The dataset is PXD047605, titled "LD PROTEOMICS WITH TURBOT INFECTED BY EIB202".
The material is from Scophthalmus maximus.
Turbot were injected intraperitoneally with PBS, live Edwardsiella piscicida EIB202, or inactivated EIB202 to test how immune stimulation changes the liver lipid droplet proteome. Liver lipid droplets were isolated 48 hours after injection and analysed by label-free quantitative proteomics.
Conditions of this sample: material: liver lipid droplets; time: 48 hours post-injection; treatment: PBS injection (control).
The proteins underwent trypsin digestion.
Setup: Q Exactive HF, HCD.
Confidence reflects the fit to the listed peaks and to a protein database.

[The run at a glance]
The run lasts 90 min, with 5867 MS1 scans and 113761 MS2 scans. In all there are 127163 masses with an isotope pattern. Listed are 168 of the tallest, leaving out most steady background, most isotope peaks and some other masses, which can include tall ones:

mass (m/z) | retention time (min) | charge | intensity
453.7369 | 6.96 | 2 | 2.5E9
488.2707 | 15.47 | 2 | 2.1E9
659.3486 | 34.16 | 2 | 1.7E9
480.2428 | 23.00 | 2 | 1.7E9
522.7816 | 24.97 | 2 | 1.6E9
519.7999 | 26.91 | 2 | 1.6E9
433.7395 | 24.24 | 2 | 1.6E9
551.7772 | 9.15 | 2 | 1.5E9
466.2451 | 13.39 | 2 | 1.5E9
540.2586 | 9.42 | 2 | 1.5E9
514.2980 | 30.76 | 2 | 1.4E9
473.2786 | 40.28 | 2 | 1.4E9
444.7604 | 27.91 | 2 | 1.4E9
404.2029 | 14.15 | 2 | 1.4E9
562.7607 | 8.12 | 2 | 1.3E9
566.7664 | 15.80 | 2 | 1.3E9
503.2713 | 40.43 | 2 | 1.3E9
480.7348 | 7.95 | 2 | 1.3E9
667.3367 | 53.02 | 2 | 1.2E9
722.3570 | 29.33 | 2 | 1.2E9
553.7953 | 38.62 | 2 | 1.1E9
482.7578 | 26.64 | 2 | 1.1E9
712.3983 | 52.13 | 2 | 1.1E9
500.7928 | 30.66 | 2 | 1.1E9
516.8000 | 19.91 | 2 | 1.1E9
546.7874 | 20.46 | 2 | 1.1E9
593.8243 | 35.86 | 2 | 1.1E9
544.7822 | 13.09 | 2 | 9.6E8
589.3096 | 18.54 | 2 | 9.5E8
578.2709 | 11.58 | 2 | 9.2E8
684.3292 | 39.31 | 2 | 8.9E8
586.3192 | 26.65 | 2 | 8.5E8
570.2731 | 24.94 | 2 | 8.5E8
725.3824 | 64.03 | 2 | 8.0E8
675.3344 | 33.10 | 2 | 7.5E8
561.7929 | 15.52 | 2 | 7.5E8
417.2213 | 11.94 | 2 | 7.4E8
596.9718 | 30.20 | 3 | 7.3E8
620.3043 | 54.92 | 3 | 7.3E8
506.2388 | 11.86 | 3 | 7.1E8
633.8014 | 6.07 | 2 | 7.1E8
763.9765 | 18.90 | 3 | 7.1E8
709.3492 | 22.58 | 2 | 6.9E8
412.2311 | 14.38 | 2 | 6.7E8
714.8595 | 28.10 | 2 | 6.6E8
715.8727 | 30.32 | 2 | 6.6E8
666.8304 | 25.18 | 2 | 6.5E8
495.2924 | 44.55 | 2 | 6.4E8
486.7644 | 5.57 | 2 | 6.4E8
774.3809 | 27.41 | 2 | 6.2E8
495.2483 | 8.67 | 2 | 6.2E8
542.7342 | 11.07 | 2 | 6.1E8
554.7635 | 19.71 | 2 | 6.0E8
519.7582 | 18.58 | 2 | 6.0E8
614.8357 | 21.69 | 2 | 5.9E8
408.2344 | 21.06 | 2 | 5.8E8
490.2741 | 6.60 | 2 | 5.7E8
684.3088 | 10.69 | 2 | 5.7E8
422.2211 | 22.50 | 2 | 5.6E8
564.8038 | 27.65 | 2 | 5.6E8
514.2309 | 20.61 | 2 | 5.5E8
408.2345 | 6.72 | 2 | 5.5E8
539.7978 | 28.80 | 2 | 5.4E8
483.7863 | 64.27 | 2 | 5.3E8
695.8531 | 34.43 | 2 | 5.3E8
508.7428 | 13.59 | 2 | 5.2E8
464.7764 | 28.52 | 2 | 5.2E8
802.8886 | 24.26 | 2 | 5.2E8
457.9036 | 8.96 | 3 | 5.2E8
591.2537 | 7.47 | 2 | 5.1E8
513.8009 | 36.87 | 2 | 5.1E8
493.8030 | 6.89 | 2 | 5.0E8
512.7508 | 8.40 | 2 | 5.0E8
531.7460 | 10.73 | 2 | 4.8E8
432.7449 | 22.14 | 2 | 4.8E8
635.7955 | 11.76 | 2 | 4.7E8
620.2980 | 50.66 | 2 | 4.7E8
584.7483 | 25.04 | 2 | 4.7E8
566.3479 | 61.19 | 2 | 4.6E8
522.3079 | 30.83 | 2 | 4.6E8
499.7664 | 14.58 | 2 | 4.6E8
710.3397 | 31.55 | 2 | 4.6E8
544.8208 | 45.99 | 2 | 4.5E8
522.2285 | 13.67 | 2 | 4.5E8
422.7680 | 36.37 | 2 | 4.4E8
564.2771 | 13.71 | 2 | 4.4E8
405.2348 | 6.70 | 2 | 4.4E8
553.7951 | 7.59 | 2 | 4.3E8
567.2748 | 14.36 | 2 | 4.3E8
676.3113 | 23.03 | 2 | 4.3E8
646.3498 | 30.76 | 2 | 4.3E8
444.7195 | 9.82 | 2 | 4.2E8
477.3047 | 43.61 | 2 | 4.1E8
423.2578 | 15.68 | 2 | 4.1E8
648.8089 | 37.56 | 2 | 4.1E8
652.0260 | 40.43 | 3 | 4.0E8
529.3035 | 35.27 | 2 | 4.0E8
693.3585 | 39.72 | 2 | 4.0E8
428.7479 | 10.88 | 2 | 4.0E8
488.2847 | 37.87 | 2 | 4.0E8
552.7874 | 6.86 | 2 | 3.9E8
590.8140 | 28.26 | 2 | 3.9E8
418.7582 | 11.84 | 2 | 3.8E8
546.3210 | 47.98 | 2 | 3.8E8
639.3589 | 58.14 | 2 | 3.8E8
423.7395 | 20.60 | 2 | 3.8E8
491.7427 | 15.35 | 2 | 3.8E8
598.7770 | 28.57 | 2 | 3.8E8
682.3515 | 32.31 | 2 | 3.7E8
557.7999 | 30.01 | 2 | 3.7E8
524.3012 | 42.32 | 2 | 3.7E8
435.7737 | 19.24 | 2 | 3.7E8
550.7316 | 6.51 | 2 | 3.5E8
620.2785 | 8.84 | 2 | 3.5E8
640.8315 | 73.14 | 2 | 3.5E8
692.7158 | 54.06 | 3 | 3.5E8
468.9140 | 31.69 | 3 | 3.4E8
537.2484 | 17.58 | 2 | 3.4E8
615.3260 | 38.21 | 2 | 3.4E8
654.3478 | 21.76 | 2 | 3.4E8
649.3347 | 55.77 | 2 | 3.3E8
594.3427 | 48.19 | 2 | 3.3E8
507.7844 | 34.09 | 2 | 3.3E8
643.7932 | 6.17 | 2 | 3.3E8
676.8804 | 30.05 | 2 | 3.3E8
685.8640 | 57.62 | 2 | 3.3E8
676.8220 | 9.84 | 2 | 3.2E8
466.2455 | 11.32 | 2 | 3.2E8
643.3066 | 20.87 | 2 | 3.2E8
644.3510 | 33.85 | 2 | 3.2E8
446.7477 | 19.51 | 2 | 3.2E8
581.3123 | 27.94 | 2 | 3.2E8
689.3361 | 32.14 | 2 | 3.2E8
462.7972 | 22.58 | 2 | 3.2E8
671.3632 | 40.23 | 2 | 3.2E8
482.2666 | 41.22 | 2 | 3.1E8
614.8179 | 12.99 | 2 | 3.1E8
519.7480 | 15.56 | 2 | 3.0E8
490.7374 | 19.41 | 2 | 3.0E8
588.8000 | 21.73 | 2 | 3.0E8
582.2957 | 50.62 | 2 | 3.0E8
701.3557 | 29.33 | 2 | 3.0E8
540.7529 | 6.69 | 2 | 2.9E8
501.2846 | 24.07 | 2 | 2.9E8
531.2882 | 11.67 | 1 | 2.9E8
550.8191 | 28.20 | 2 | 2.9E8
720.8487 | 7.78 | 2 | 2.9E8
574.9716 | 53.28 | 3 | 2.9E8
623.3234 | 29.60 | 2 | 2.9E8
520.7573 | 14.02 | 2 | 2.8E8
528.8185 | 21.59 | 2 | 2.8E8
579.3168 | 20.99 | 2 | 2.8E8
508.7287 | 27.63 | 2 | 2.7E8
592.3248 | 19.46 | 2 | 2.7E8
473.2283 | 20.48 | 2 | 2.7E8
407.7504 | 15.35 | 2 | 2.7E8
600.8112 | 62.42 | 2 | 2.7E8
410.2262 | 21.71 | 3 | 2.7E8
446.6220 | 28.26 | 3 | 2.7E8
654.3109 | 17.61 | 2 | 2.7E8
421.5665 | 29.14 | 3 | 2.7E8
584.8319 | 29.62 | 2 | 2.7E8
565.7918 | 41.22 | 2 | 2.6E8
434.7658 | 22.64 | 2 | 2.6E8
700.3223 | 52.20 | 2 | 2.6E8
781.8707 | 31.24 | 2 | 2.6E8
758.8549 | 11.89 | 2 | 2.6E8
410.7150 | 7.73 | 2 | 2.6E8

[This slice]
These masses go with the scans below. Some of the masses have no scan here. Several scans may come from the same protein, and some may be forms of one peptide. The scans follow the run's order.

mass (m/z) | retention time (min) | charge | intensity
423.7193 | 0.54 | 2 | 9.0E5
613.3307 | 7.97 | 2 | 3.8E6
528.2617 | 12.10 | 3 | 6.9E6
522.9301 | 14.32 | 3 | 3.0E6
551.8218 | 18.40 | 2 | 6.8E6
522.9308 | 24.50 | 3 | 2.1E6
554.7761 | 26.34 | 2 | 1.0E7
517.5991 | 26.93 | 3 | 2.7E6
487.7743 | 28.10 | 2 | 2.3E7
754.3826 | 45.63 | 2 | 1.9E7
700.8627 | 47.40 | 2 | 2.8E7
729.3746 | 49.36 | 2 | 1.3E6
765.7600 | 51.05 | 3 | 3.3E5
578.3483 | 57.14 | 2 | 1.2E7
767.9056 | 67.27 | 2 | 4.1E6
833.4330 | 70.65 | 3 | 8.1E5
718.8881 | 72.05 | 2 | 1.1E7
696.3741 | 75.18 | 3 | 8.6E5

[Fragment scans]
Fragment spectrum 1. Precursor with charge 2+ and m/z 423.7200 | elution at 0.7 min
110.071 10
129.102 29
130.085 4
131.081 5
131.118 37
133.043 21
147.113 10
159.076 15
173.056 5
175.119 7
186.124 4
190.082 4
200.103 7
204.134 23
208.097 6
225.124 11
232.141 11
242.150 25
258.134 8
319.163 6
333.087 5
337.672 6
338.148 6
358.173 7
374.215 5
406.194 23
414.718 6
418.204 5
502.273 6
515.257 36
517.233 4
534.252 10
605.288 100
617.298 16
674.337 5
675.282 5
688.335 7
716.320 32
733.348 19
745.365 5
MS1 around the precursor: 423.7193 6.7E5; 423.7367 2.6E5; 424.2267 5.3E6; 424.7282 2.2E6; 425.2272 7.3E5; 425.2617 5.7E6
Marked peaks: [(147.113, "y1 +K"), (204.134, "y2 +G"), (319.163, "y3 +D"), (406.194, "y4 +S"), (534.252, "y5 +Q"), (605.288, "y6 +A"), (733.348, "y7 +Q"), (242.150, "b2 +LQ"), (129.102, "y1-H2O"), (130.085, "y1-NH3"), (186.124, "y2-H2O"), (716.320, "y7-NH3"), (358.173, "y7-H2O 2+"), (225.124, "b2-NH3"), (414.718, "prec-H2O 2+"), (173.056, "internal DG"), (200.103, "internal QA")]
Possible peptides:
  LQAQSDGK (secure, 99%)

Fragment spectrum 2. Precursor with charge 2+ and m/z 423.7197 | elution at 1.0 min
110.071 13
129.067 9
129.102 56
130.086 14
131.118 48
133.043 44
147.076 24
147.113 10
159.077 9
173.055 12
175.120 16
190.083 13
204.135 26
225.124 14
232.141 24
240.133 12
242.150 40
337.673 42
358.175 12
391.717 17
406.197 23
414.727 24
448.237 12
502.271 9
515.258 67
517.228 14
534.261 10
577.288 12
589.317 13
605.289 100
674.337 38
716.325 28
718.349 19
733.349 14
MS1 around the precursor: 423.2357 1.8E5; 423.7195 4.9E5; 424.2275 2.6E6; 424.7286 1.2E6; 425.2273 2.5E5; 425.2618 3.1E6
The same precursor as scan 1 and at about the same time. Recurring here: scan 1's b2, y1, y2, y4, y6 and y7.
Marked peaks: [(147.113, "y1 +K"), (204.135, "y2 +G"), (406.197, "y4 +SD"), (605.289, "y6 +AQ"), (733.349, "y7 +Q"), (242.150, "b2 +LQ"), (129.102, "y1-H2O"), (130.086, "y1-NH3"), (517.228, "y5-NH3"), (716.325, "y7-NH3"), (358.175, "y7-H2O 2+"), (225.124, "b2-NH3")]
Possible peptides:
  LQAQSDGK (secure, 99%)

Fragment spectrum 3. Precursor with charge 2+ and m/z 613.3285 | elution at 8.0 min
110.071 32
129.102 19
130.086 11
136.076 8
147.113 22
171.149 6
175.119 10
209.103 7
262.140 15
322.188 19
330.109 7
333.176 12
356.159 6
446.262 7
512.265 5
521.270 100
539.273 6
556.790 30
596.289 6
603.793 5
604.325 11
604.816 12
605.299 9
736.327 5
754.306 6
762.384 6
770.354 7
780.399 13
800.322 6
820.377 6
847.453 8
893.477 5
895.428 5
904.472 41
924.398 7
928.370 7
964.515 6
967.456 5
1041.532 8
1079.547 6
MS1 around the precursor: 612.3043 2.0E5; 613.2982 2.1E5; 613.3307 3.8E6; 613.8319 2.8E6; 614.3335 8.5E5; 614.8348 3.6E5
Marked peaks: [(147.113, "y1 +K"), (262.140, "y2 +D"), (333.176, "y3 +A"), (446.262, "y4 +L"), (847.453, "y8"), (904.472, "y9 +G"), (1041.532, "y10 +H"), (521.270, "y10 2+"), (556.790, "y11 2+ +A"), (322.188, "b3 +IAH"), (780.399, "b8"), (893.477, "b9 +L"), (964.515, "b10 +A"), (1079.547, "b11 +D"), (129.102, "y1-H2O"), (130.086, "y1-NH3"), (512.265, "y10-H2O 2+"), (762.384, "b8-H2O"), (604.325, "prec-H2O 2+"), (604.816, "prec-NH3 2+"), (209.103, "internal AH"), (110.071, "imm H")]
Possible peptides:
  IAHGNSSILADK (secure, 99%)

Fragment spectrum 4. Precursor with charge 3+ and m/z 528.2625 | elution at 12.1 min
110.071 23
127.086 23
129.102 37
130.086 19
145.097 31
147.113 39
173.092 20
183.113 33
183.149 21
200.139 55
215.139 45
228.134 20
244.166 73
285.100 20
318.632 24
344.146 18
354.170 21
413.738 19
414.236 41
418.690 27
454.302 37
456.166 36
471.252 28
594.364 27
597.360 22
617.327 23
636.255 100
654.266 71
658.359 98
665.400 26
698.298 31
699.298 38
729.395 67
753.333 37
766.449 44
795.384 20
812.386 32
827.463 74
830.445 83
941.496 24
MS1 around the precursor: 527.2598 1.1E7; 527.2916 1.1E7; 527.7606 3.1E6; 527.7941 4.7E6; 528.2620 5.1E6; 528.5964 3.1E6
Marked peaks: [(147.113, "y1 +K"), (244.166, "y2 +P"), (454.302, "y4 +PL"), (658.359, "y6 +GM(ox)"), (729.395, "y7 +A"), (830.445, "y8 +T"), (285.100, "b2 +M(ox)H"), (456.166, "b5 +GGG"), (654.266, "b7 +PT"), (753.333, "b8 +V"), (129.102, "y1-H2O"), (130.086, "y1-NH3"), (594.364, "y6-CH4SO"), (665.400, "y7-CH4SO"), (766.449, "y8-CH4SO"), (636.255, "b7-H2O"), (318.632, "b7-H2O 2+"), (418.690, "b9-H2O 2+"), (145.097, "internal TA-CO"), (173.092, "internal TA"), (110.071, "imm H")]
Possible peptides:
  M(ox)HGGGPTVTAGM(ox)PLPK (secure, 99%)

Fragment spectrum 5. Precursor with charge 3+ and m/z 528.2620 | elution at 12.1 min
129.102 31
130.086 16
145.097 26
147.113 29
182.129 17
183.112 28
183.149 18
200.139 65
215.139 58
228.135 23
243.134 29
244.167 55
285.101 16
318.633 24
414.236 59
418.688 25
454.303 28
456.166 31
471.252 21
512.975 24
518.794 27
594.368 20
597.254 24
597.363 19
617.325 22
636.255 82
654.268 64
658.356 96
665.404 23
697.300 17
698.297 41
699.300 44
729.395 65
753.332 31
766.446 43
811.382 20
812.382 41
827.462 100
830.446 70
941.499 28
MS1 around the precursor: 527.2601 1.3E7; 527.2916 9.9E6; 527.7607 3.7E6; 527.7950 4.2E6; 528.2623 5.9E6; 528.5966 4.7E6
Same precursor as scan 4 and at about the same time. The peaks in common include scan 4's b7, b8, y1, y2, y4, y6, y7 and y8.
Marked peaks: [(147.113, "y1 +K"), (244.167, "y2 +P"), (454.303, "y4 +PL"), (658.356, "y6 +GM(ox)"), (729.395, "y7 +A"), (830.446, "y8 +T"), (285.101, "b2 +M(ox)H"), (456.166, "b5 +GGG"), (654.268, "b7 +PT"), (753.332, "b8 +V"), (129.102, "y1-H2O"), (130.086, "y1-NH3"), (766.446, "y8-CH4SO"), (636.255, "b7-H2O"), (318.633, "b7-H2O 2+"), (418.688, "b9-H2O 2+")]
Possible peptides:
  M(ox)HGGGPTVTAGM(ox)PLPK (secure, 99%)

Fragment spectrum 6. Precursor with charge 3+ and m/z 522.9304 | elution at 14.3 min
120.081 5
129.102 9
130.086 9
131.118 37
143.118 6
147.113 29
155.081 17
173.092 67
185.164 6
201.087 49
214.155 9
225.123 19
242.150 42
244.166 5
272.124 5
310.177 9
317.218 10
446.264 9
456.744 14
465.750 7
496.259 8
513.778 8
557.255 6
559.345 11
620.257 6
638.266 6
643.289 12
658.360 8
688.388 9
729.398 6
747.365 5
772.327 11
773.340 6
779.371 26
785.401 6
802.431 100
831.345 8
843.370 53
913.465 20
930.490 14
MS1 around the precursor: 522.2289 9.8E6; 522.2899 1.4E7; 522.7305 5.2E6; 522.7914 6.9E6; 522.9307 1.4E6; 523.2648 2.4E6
Compared with scan 5, the neutral mass is about 15.99 Da lighter. The peaks in common include scan 5's y1, y2, y6 and y7. Moved by the same mass: scan 5's b7 to 638.266.
Marked peaks: [(147.113, "y1 +K"), (244.166, "y2 +P"), (658.360, "y6"), (729.398, "y7 +A"), (638.266, "b7"), (129.102, "y1-H2O"), (130.086, "y1-NH3"), (456.744, "y9-NH3 2+"), (620.257, "b7-H2O")]
Possible peptides:
  MHGGGPTVTAGM(ox)PLPK (probable, 90%)
Likely interfering peptide: LQNEIEAVK [z=2] - b2 242.150, y3 317.218, y4 446.264, y5 559.345, y6 688.388, y7 802.431, y8 930.490

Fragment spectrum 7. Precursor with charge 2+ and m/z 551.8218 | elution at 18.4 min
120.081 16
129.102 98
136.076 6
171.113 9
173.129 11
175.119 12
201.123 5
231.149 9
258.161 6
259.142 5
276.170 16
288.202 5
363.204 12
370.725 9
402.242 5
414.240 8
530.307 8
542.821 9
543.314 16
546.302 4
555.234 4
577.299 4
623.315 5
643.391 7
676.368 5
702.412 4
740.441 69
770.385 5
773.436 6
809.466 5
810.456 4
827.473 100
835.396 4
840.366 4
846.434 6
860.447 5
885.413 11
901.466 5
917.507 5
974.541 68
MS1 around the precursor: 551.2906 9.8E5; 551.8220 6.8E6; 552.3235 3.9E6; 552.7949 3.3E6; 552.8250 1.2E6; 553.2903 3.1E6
Marked peaks: [(175.119, "y1 +R"), (402.242, "y3 +IN"), (530.307, "y4 +Q"), (643.391, "y5 +I"), (740.441, "y6 +P"), (370.725, "y6 2+"), (827.473, "y7 +S"), (414.240, "y7 2+"), (974.541, "y8 +F"), (276.170, "b2 +KF"), (363.204, "b3 +S"), (809.466, "y7-H2O"), (258.161, "b2-H2O"), (259.142, "b2-NH3"), (542.821, "prec-H2O 2+"), (543.314, "prec-NH3 2+"), (120.081, "imm F")]
Possible peptides:
  KFSPIQINR (secure, 99%)

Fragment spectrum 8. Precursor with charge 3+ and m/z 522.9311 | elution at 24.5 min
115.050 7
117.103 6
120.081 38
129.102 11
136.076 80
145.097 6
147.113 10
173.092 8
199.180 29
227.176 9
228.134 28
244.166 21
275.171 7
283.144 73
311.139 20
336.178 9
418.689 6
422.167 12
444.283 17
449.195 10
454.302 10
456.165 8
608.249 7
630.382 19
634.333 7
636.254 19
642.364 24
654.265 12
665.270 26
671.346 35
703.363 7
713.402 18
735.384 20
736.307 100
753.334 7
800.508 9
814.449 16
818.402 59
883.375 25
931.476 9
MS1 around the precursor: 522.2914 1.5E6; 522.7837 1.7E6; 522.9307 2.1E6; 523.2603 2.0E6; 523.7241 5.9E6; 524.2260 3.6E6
Compared with scan 5, the neutral mass is about 15.99 Da lighter. The peaks in common include that scan's b5, b7, b8, y1, y2 and y4. Shifted by that mass: scan 5's y6 to 642.364, y7 to 713.402, y8 to 814.449.
Marked peaks: [(147.113, "y1 +K"), (244.166, "y2 +P"), (454.302, "y4 +PL"), (642.364, "y6 +GM"), (713.402, "y7 +A"), (814.449, "y8 +T"), (456.165, "b5"), (654.265, "b7 +PT"), (753.334, "b8 +V"), (129.102, "y1-H2O"), (636.254, "b7-H2O"), (418.689, "b9-H2O 2+")]
Possible peptides:
  M(ox)HGGGPTVTAGMPLPK (secure, 99%)
Likely interfering peptide: YFAGWC(cam)DK [z=2] - b2 311.139, y3 422.167, y4 608.249, y5 665.270, y6 736.307, y7 883.375

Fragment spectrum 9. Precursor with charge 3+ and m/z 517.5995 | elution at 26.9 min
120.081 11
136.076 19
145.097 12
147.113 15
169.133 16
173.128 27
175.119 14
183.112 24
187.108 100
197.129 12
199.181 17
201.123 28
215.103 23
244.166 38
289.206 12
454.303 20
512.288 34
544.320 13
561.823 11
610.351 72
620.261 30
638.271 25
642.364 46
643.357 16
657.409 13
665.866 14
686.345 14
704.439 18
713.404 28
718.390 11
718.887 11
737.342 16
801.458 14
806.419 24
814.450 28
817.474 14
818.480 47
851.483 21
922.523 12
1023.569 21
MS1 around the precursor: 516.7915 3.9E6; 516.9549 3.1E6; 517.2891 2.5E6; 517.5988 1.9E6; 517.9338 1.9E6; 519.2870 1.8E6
Compared with scan 6, this peptide measures about 15.99 Da lighter. The peaks in common include that scan's b7, y1 and y2. Shifted by that mass: that scan's y6 to 642.364, y7 to 713.404.
Marked peaks: [(147.113, "y1 +K"), (244.166, "y2 +P"), (454.303, "y4 +PL"), (642.364, "y6 +GM"), (713.404, "y7 +A"), (814.450, "y8 +T"), (638.271, "b7"), (737.342, "b8 +V"), (620.261, "b7-H2O")]
Possible peptides:
  MHGGGPTVTAGMPLPK (probable, 90%)

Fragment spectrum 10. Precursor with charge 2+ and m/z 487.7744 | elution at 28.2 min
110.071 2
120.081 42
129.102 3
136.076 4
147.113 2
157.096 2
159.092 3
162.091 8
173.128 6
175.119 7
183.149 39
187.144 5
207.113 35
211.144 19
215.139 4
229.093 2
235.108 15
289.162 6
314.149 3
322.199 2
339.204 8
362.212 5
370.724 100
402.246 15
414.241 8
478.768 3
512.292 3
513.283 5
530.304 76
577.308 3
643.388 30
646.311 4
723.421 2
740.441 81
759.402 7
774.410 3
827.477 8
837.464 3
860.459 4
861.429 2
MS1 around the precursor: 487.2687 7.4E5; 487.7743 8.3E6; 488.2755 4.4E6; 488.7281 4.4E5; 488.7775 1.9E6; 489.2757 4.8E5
Against scan 7, the neutral mass is about 128.09 Da lighter. Recurring here: that scan's y1, y3, y4, y5, y6, y6 2+, y7 and y7 2+. Shifted by that mass: that scan's b3 to 235.108 (b2 here).
Marked peaks: [(175.119, "y1 +R"), (289.162, "y2 +N"), (402.246, "y3 +I"), (530.304, "y4 +Q"), (643.388, "y5 +I"), (322.199, "y5 2+"), (740.441, "y6 +P"), (370.724, "y6 2+"), (827.477, "y7 +S"), (414.241, "y7 2+"), (235.108, "b2 +FS"), (512.292, "y4-H2O"), (513.283, "y4-NH3"), (723.421, "y6-NH3"), (362.212, "y6-NH3 2+"), (314.149, "b3-H2O"), (207.113, "a2"), (478.768, "prec-H2O 2+"), (183.149, "internal PI-CO"), (211.144, "internal PI"), (339.204, "internal PIQ"), (120.081, "imm F")]
Possible peptides:
  FSPIQINR (secure, 99%)

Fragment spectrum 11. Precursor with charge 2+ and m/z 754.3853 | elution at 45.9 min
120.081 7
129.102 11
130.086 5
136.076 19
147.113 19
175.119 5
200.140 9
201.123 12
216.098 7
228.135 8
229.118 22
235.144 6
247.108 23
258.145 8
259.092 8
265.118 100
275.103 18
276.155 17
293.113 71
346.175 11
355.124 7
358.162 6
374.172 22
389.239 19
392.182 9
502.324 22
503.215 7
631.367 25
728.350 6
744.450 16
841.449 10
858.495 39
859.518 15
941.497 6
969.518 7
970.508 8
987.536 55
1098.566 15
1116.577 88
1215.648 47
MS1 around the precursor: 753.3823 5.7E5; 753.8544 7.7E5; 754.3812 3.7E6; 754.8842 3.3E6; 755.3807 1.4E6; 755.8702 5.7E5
Marked peaks: [(147.113, "y1 +K"), (276.155, "y2 +E"), (389.239, "y3 +L"), (502.324, "y4 +L"), (631.367, "y5 +E"), (744.450, "y6 +L"), (858.495, "y7 +N"), (987.536, "y8 +E"), (1116.577, "y9 +E"), (1215.648, "y10 +V"), (293.113, "b2 +EY"), (392.182, "b3 +V"), (129.102, "y1-H2O"), (130.086, "y1-NH3"), (258.145, "y2-H2O"), (969.518, "y8-H2O"), (970.508, "y8-NH3"), (1098.566, "y9-H2O"), (275.103, "b2-H2O"), (374.172, "b3-H2O"), (503.215, "b4-H2O"), (265.118, "a2"), (200.140, "internal NL-CO"), (201.123, "internal VE-CO"), (228.135, "internal NL"), (229.118, "internal VE"), (259.092, "internal EE"), (358.162, "internal VEE"), (136.076, "imm Y")]
Possible peptides:
  EYVEENLELLEK (probable, 90%)

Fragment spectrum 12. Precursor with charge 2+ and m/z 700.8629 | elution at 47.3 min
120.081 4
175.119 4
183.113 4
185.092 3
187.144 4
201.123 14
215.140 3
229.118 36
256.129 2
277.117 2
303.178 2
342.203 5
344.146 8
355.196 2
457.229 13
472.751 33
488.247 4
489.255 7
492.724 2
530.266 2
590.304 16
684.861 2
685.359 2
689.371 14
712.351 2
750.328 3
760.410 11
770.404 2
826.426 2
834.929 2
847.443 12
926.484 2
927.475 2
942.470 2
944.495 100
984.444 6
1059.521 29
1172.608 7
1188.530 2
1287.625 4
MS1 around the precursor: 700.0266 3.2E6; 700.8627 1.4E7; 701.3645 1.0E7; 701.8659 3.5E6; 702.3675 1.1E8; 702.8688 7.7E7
Marked peaks: [(175.119, "y1 +R"), (303.178, "y2 +Q"), (489.255, "y3 +W"), (590.304, "y4 +T"), (689.371, "y5 +V"), (760.410, "y6 +A"), (847.443, "y7 +S"), (944.495, "y8 +P"), (472.751, "y8 2+"), (1059.521, "y9 +D"), (530.266, "y9 2+"), (1172.608, "y10 +I"), (1287.625, "y11 +D"), (229.118, "b2 +LD"), (342.203, "b3 +I"), (457.229, "b4 +D"), (712.351, "b7 +PSA"), (926.484, "y8-H2O"), (927.475, "y8-NH3"), (201.123, "a2"), (185.092, "internal PS"), (256.129, "internal PSA"), (344.146, "internal DID"), (355.196, "internal PSAV")]
Possible peptides:
  LDIDPSAVTWQR (secure, 99%)

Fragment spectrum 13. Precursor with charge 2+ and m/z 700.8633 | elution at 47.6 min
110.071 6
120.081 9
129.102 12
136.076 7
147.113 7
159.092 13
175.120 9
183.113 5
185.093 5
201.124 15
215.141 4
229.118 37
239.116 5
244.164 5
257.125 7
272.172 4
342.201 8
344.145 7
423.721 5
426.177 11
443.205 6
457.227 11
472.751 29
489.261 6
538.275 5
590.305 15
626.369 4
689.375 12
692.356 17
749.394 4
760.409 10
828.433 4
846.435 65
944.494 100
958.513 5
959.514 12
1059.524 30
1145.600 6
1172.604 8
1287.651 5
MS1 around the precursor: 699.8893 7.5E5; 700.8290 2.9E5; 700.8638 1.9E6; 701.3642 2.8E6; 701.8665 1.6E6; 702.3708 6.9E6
The same precursor as scan 12 and at about the same time. Recurring here: that scan's y3, y4, y5, y6, y8, y8 2+, y9 and y10.
Marked peaks: [(175.120, "y1 +R"), (489.261, "y3 +WQ"), (590.305, "y4 +T"), (689.375, "y5 +V"), (760.409, "y6 +A"), (944.494, "y8 +PS"), (472.751, "y8 2+"), (1059.524, "y9 +D"), (1172.604, "y10 +I"), (229.118, "b2 +LD"), (342.201, "b3 +I"), (457.227, "b4 +D"), (201.124, "a2"), (692.356, "prec-NH3 2+"), (185.093, "internal PS"), (344.145, "internal DID"), (159.092, "imm W")]
Possible peptides:
  LDIDPSAVTWQR (secure, 99%)

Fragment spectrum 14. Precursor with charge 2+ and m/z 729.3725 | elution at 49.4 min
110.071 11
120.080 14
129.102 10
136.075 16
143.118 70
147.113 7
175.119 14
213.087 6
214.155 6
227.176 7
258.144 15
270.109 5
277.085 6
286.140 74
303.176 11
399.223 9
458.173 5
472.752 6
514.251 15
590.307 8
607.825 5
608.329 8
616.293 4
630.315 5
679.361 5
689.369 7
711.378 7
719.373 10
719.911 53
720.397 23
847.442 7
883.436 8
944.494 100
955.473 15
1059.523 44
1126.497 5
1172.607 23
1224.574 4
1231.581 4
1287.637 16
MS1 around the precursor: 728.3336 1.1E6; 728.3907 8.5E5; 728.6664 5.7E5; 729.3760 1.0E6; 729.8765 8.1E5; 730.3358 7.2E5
Compared with scan 13, the neutral mass is about 57.02 Da heavier. Shared peaks include that scan's y1, y4, y5, y8, y8 2+, y9 and y10. Shifted by that mass: scan 13's b2 to 286.140, b3 to 399.223, b4 to 514.251.
Marked peaks: [(175.119, "y1 +R"), (303.176, "y2 +Q"), (590.307, "y4 +TW"), (689.369, "y5 +V"), (847.442, "y7 +SA"), (944.494, "y8 +P"), (472.752, "y8 2+"), (1059.523, "y9 +D"), (1172.607, "y10 +I"), (1287.637, "y11 +D"), (286.140, "b2 +(cam)-LD"), (399.223, "b3 +I"), (514.251, "b4 +D"), (143.118, "a1"), (258.144, "a2"), (213.087, "internal DP")]
Possible peptides:
  (cam)-LDIDPSAVTWQR (probable, 85%)

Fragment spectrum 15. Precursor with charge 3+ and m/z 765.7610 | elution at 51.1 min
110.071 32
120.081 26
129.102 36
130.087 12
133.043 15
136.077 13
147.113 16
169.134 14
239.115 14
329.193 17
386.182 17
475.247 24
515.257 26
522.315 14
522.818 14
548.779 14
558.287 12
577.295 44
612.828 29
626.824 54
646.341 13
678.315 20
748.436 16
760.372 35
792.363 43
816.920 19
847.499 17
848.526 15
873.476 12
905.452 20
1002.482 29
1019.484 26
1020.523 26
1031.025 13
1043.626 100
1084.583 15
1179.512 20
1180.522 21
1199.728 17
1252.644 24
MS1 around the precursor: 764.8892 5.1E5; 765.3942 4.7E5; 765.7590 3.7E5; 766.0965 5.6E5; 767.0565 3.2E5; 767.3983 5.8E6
Marked peaks: [(147.113, "y1 +K"), (748.436, "y7"), (847.499, "y8 +V"), (1043.626, "y10 +PV"), (522.315, "y10 2+"), (1199.728, "y12 +GV"), (475.247, "b8 2+"), (548.779, "b9 2+ +F"), (577.295, "b10 2+ +G"), (1252.644, "b11 +V"), (626.824, "b11 2+"), (129.102, "y1-H2O"), (130.087, "y1-NH3"), (120.081, "b2-H2O 2+"), (110.071, "imm H"), (522.818, "y10 2+ M+1")]
Possible peptides:
  KQIENAQHFGVPVVVAVNAFK (probable, 90%)
Likely interfering peptide: THFFLNAGNLC(cam)NLNYGEGPR [z=3] - b2 239.115, y3 329.193, b3 386.182, y5 515.257, y7 792.363, y8 905.452, b9 1002.482, y9 1019.484

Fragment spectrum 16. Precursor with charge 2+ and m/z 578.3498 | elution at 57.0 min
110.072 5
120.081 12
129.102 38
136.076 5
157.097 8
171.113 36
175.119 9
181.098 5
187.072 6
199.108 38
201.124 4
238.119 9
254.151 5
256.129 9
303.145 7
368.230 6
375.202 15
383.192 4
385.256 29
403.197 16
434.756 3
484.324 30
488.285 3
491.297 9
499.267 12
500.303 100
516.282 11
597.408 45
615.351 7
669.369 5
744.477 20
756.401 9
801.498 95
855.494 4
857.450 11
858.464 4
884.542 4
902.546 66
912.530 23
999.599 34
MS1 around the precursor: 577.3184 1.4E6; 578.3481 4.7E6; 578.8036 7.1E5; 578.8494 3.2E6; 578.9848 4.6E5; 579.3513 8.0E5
Marked peaks: [(175.119, "y1 +R"), (385.256, "y3 +PI"), (484.324, "y4 +V"), (597.408, "y5 +I"), (744.477, "y6 +F"), (801.498, "y7 +G"), (902.546, "y8 +T"), (999.599, "y9 +P"), (500.303, "y9 2+"), (157.097, "b2 +GV"), (254.151, "b3 +P"), (368.230, "y3-NH3"), (884.542, "y8-H2O"), (491.297, "y9-H2O 2+"), (129.102, "a2"), (171.113, "internal PT-CO"), (181.098, "internal PT-H2O"), (199.108, "internal PT"), (238.119, "internal PTG-H2O"), (256.129, "internal PTG"), (403.197, "internal PTGF"), (516.282, "internal PTGFI"), (615.351, "internal PTGFIV"), (120.081, "imm F")]
Possible peptides:
  GVPTGFIVPIR (secure, 99%)

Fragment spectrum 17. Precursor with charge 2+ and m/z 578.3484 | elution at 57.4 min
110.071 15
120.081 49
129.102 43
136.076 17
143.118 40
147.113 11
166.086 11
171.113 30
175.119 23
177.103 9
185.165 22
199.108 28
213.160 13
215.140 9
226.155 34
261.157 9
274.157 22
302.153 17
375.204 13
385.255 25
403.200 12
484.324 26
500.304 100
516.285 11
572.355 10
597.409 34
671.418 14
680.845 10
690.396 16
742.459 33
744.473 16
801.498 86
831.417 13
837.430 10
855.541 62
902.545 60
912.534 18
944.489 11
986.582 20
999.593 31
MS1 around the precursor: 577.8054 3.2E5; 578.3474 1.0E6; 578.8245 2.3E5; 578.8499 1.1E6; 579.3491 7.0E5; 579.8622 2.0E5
The same precursor as scan 16 and at about the same time. Recurring here: that scan's y3, y4, y5, y6, y7, y8, y9 and y9 2+.
Marked peaks: [(175.119, "y1 +R"), (385.255, "y3 +PI"), (484.324, "y4 +V"), (597.409, "y5 +I"), (744.473, "y6 +F"), (801.498, "y7 +G"), (902.545, "y8 +T"), (999.593, "y9 +P"), (500.304, "y9 2+"), (129.102, "a2"), (226.155, "a3"), (171.113, "internal PT-CO"), (185.165, "internal IV-CO"), (199.108, "internal PT"), (213.160, "internal IV"), (403.200, "internal PTGF"), (516.285, "internal PTGFI"), (120.081, "imm F")]
Possible peptides:
  GVPTGFIVPIR (secure, 99%)

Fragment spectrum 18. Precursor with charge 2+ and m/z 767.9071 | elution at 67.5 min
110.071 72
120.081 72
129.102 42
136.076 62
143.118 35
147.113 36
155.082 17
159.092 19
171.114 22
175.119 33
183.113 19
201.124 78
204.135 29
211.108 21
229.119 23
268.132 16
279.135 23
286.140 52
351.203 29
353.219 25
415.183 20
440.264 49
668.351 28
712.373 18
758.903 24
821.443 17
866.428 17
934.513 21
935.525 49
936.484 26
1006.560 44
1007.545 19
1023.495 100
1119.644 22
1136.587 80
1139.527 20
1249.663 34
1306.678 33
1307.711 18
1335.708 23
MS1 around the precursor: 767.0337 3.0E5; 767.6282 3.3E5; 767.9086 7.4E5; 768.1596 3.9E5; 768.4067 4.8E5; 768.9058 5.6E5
Marked peaks: [(147.113, "y1 +K"), (204.135, "y2 +G"), (351.203, "y3 +F"), (821.443, "y7"), (1023.495, "y9 +SD"), (1136.587, "y10 +L"), (1249.663, "y11 +L"), (1306.678, "y12 +G"), (229.119, "b2 +EV"), (286.140, "b3 +G"), (129.102, "y1-H2O"), (211.108, "b2-H2O"), (268.132, "b3-H2O"), (201.124, "a2"), (758.903, "prec-H2O 2+"), (143.118, "internal GL-CO"), (171.114, "internal GL"), (120.081, "imm F")]
Possible peptides:
  EVGLLSDEVELFGK (secure, 99%)

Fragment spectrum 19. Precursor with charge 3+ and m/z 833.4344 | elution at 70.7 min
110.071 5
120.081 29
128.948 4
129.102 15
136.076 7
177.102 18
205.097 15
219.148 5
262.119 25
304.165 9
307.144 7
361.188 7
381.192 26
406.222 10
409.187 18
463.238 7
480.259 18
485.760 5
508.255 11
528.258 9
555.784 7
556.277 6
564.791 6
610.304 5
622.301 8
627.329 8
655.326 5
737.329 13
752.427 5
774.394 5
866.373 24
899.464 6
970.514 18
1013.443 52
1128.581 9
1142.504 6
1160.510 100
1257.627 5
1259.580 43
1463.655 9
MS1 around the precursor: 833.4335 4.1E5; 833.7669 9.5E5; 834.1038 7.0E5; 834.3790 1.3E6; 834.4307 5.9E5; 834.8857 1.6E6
Marked peaks: [(528.258, "y5"), (627.329, "y6 +V"), (774.394, "y7 +F"), (970.514, "y9 +PV"), (485.760, "y9 2+"), (1257.627, "y12 +EGT"), (752.427, "b7"), (899.464, "b8 +M(ox)"), (1128.581, "b10 +QT"), (564.791, "b10 2+"), (555.784, "b10-H2O 2+"), (556.277, "b10-NH3 2+"), (110.071, "imm H"), (120.081, "imm F")]
Possible peptides:
  DAIKPNLM(ox)QTLEGTPVFVHAGPF (probable, 90%)

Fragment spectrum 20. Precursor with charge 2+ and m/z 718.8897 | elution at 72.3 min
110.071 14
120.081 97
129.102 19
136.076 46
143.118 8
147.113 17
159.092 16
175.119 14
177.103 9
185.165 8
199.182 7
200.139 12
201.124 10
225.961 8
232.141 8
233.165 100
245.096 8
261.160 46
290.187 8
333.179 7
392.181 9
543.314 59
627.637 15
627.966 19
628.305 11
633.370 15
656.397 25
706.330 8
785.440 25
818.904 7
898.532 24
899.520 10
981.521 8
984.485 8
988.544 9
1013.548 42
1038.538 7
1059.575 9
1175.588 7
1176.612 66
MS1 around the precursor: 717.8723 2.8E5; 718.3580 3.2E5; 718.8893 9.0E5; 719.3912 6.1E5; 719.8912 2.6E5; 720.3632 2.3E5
Marked peaks: [(147.113, "y1 +K"), (333.179, "y3 +AD"), (543.314, "y5 +PI"), (656.397, "y6 +L"), (785.440, "y7 +E"), (898.532, "y8 +L"), (1013.548, "y9 +D"), (1176.612, "y10 +Y"), (261.160, "b2 +FL"), (129.102, "y1-H2O"), (233.165, "a2"), (392.181, "internal LYD"), (120.081, "imm F"), (136.076, "imm Y")]
Possible peptides:
  FLYDLELPIADK (secure, 99%)

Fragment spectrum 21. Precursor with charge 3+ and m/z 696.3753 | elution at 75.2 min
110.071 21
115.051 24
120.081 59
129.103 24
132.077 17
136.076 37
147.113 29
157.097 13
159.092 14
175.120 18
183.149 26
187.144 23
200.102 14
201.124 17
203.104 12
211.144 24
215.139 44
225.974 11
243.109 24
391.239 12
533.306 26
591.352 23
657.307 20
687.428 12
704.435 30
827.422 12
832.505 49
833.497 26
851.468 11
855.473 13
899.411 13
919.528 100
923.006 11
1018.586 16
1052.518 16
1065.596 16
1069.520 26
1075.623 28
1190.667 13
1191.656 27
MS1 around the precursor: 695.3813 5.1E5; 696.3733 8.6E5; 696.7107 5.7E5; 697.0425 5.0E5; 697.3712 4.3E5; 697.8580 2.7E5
Marked peaks: [(147.113, "y1 +K"), (391.239, "y3 +LM"), (591.352, "y5 +TV"), (704.435, "y6 +L"), (832.505, "y8 +GA"), (919.528, "y9 +S"), (1018.586, "y10 +V"), (1075.623, "y11 +G"), (923.006, "y18 2+"), (115.051, "b2 +GG"), (243.109, "b3 +Q"), (899.411, "b9"), (1069.520, "b11 +LG"), (129.103, "y1-H2O"), (157.097, "internal GV"), (183.149, "internal PI-CO"), (187.144, "internal IT-CO"), (201.124, "internal TV"), (203.104, "internal TT"), (211.144, "internal PI"), (215.139, "internal IT"), (657.307, "internal PITTED")]
Possible peptides:
  GGQPITTEDLGVSGALTVLMK (secure, 98%)

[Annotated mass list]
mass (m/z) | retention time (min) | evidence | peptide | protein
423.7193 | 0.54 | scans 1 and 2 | LQAQSDGK | C-1-tetrahydrofolate synthase, cytoplasmic (A0A6A4TJ41)
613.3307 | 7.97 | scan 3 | IAHGNSSILADK | C-1-tetrahydrofolate synthase, cytoplasmic (A0A6A4TJ41)
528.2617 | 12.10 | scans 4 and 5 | M(ox)HGGGPTVTAGM(ox)PLPK | C-1-tetrahydrofolate synthase, cytoplasmic (A0A6A4TJ41)
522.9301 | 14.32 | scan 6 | MHGGGPTVTAGM(ox)PLPK | C-1-tetrahydrofolate synthase, cytoplasmic (A0A6A4TJ41)
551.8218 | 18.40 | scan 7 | KFSPIQINR | C-1-tetrahydrofolate synthase, cytoplasmic (A0A6A4TJ41)
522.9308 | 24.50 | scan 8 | M(ox)HGGGPTVTAGMPLPK | C-1-tetrahydrofolate synthase, cytoplasmic (A0A6A4TJ41)
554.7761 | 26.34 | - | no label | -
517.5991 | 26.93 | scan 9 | MHGGGPTVTAGMPLPK | C-1-tetrahydrofolate synthase, cytoplasmic (A0A6A4TJ41)
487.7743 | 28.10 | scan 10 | FSPIQINR | C-1-tetrahydrofolate synthase, cytoplasmic (A0A6A4TJ41)
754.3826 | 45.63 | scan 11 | EYVEENLELLEK | C-1-tetrahydrofolate synthase, cytoplasmic (A0A6A4TJ41)
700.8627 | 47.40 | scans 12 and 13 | LDIDPSAVTWQR | C-1-tetrahydrofolate synthase, cytoplasmic (A0A6A4TJ41)
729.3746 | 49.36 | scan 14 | (cam)-LDIDPSAVTWQR | C-1-tetrahydrofolate synthase, cytoplasmic (A0A6A4TJ41)
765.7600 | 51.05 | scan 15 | KQIENAQHFGVPVVVAVNAFK | C-1-tetrahydrofolate synthase, cytoplasmic (A0A6A4TJ41)
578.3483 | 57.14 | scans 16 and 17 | GVPTGFIVPIR | C-1-tetrahydrofolate synthase, cytoplasmic (A0A6A4TJ41)
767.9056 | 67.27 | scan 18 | EVGLLSDEVELFGK | C-1-tetrahydrofolate synthase, cytoplasmic (A0A6A4TJ41)
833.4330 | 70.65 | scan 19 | DAIKPNLM(ox)QTLEGTPVFVHAGPF | C-1-tetrahydrofolate synthase, cytoplasmic (A0A6A4TJ41)
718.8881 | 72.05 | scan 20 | FLYDLELPIADK | C-1-tetrahydrofolate synthase, cytoplasmic (A0A6A4TJ41)
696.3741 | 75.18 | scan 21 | GGQPITTEDLGVSGALTVLMK | C-1-tetrahydrofolate synthase, cytoplasmic (A0A6A4TJ41)

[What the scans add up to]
- Scans 1, 2, 3, 4, 5, 6, 7, 8, 9, 10, 11, 12, 13, 14, 15, 16, 17, 18, 19, 20 and 21: 13 peptides of C-1-tetrahydrofolate synthase, cytoplasmic (F2P81_003666, A0A6A4TJ41). These scans cover residues 329-342, 355-362, 480-488, 513-524, 588-631, 634-645, 698-725, 732-752, 806-817 and 871-881 of its 1431 residues.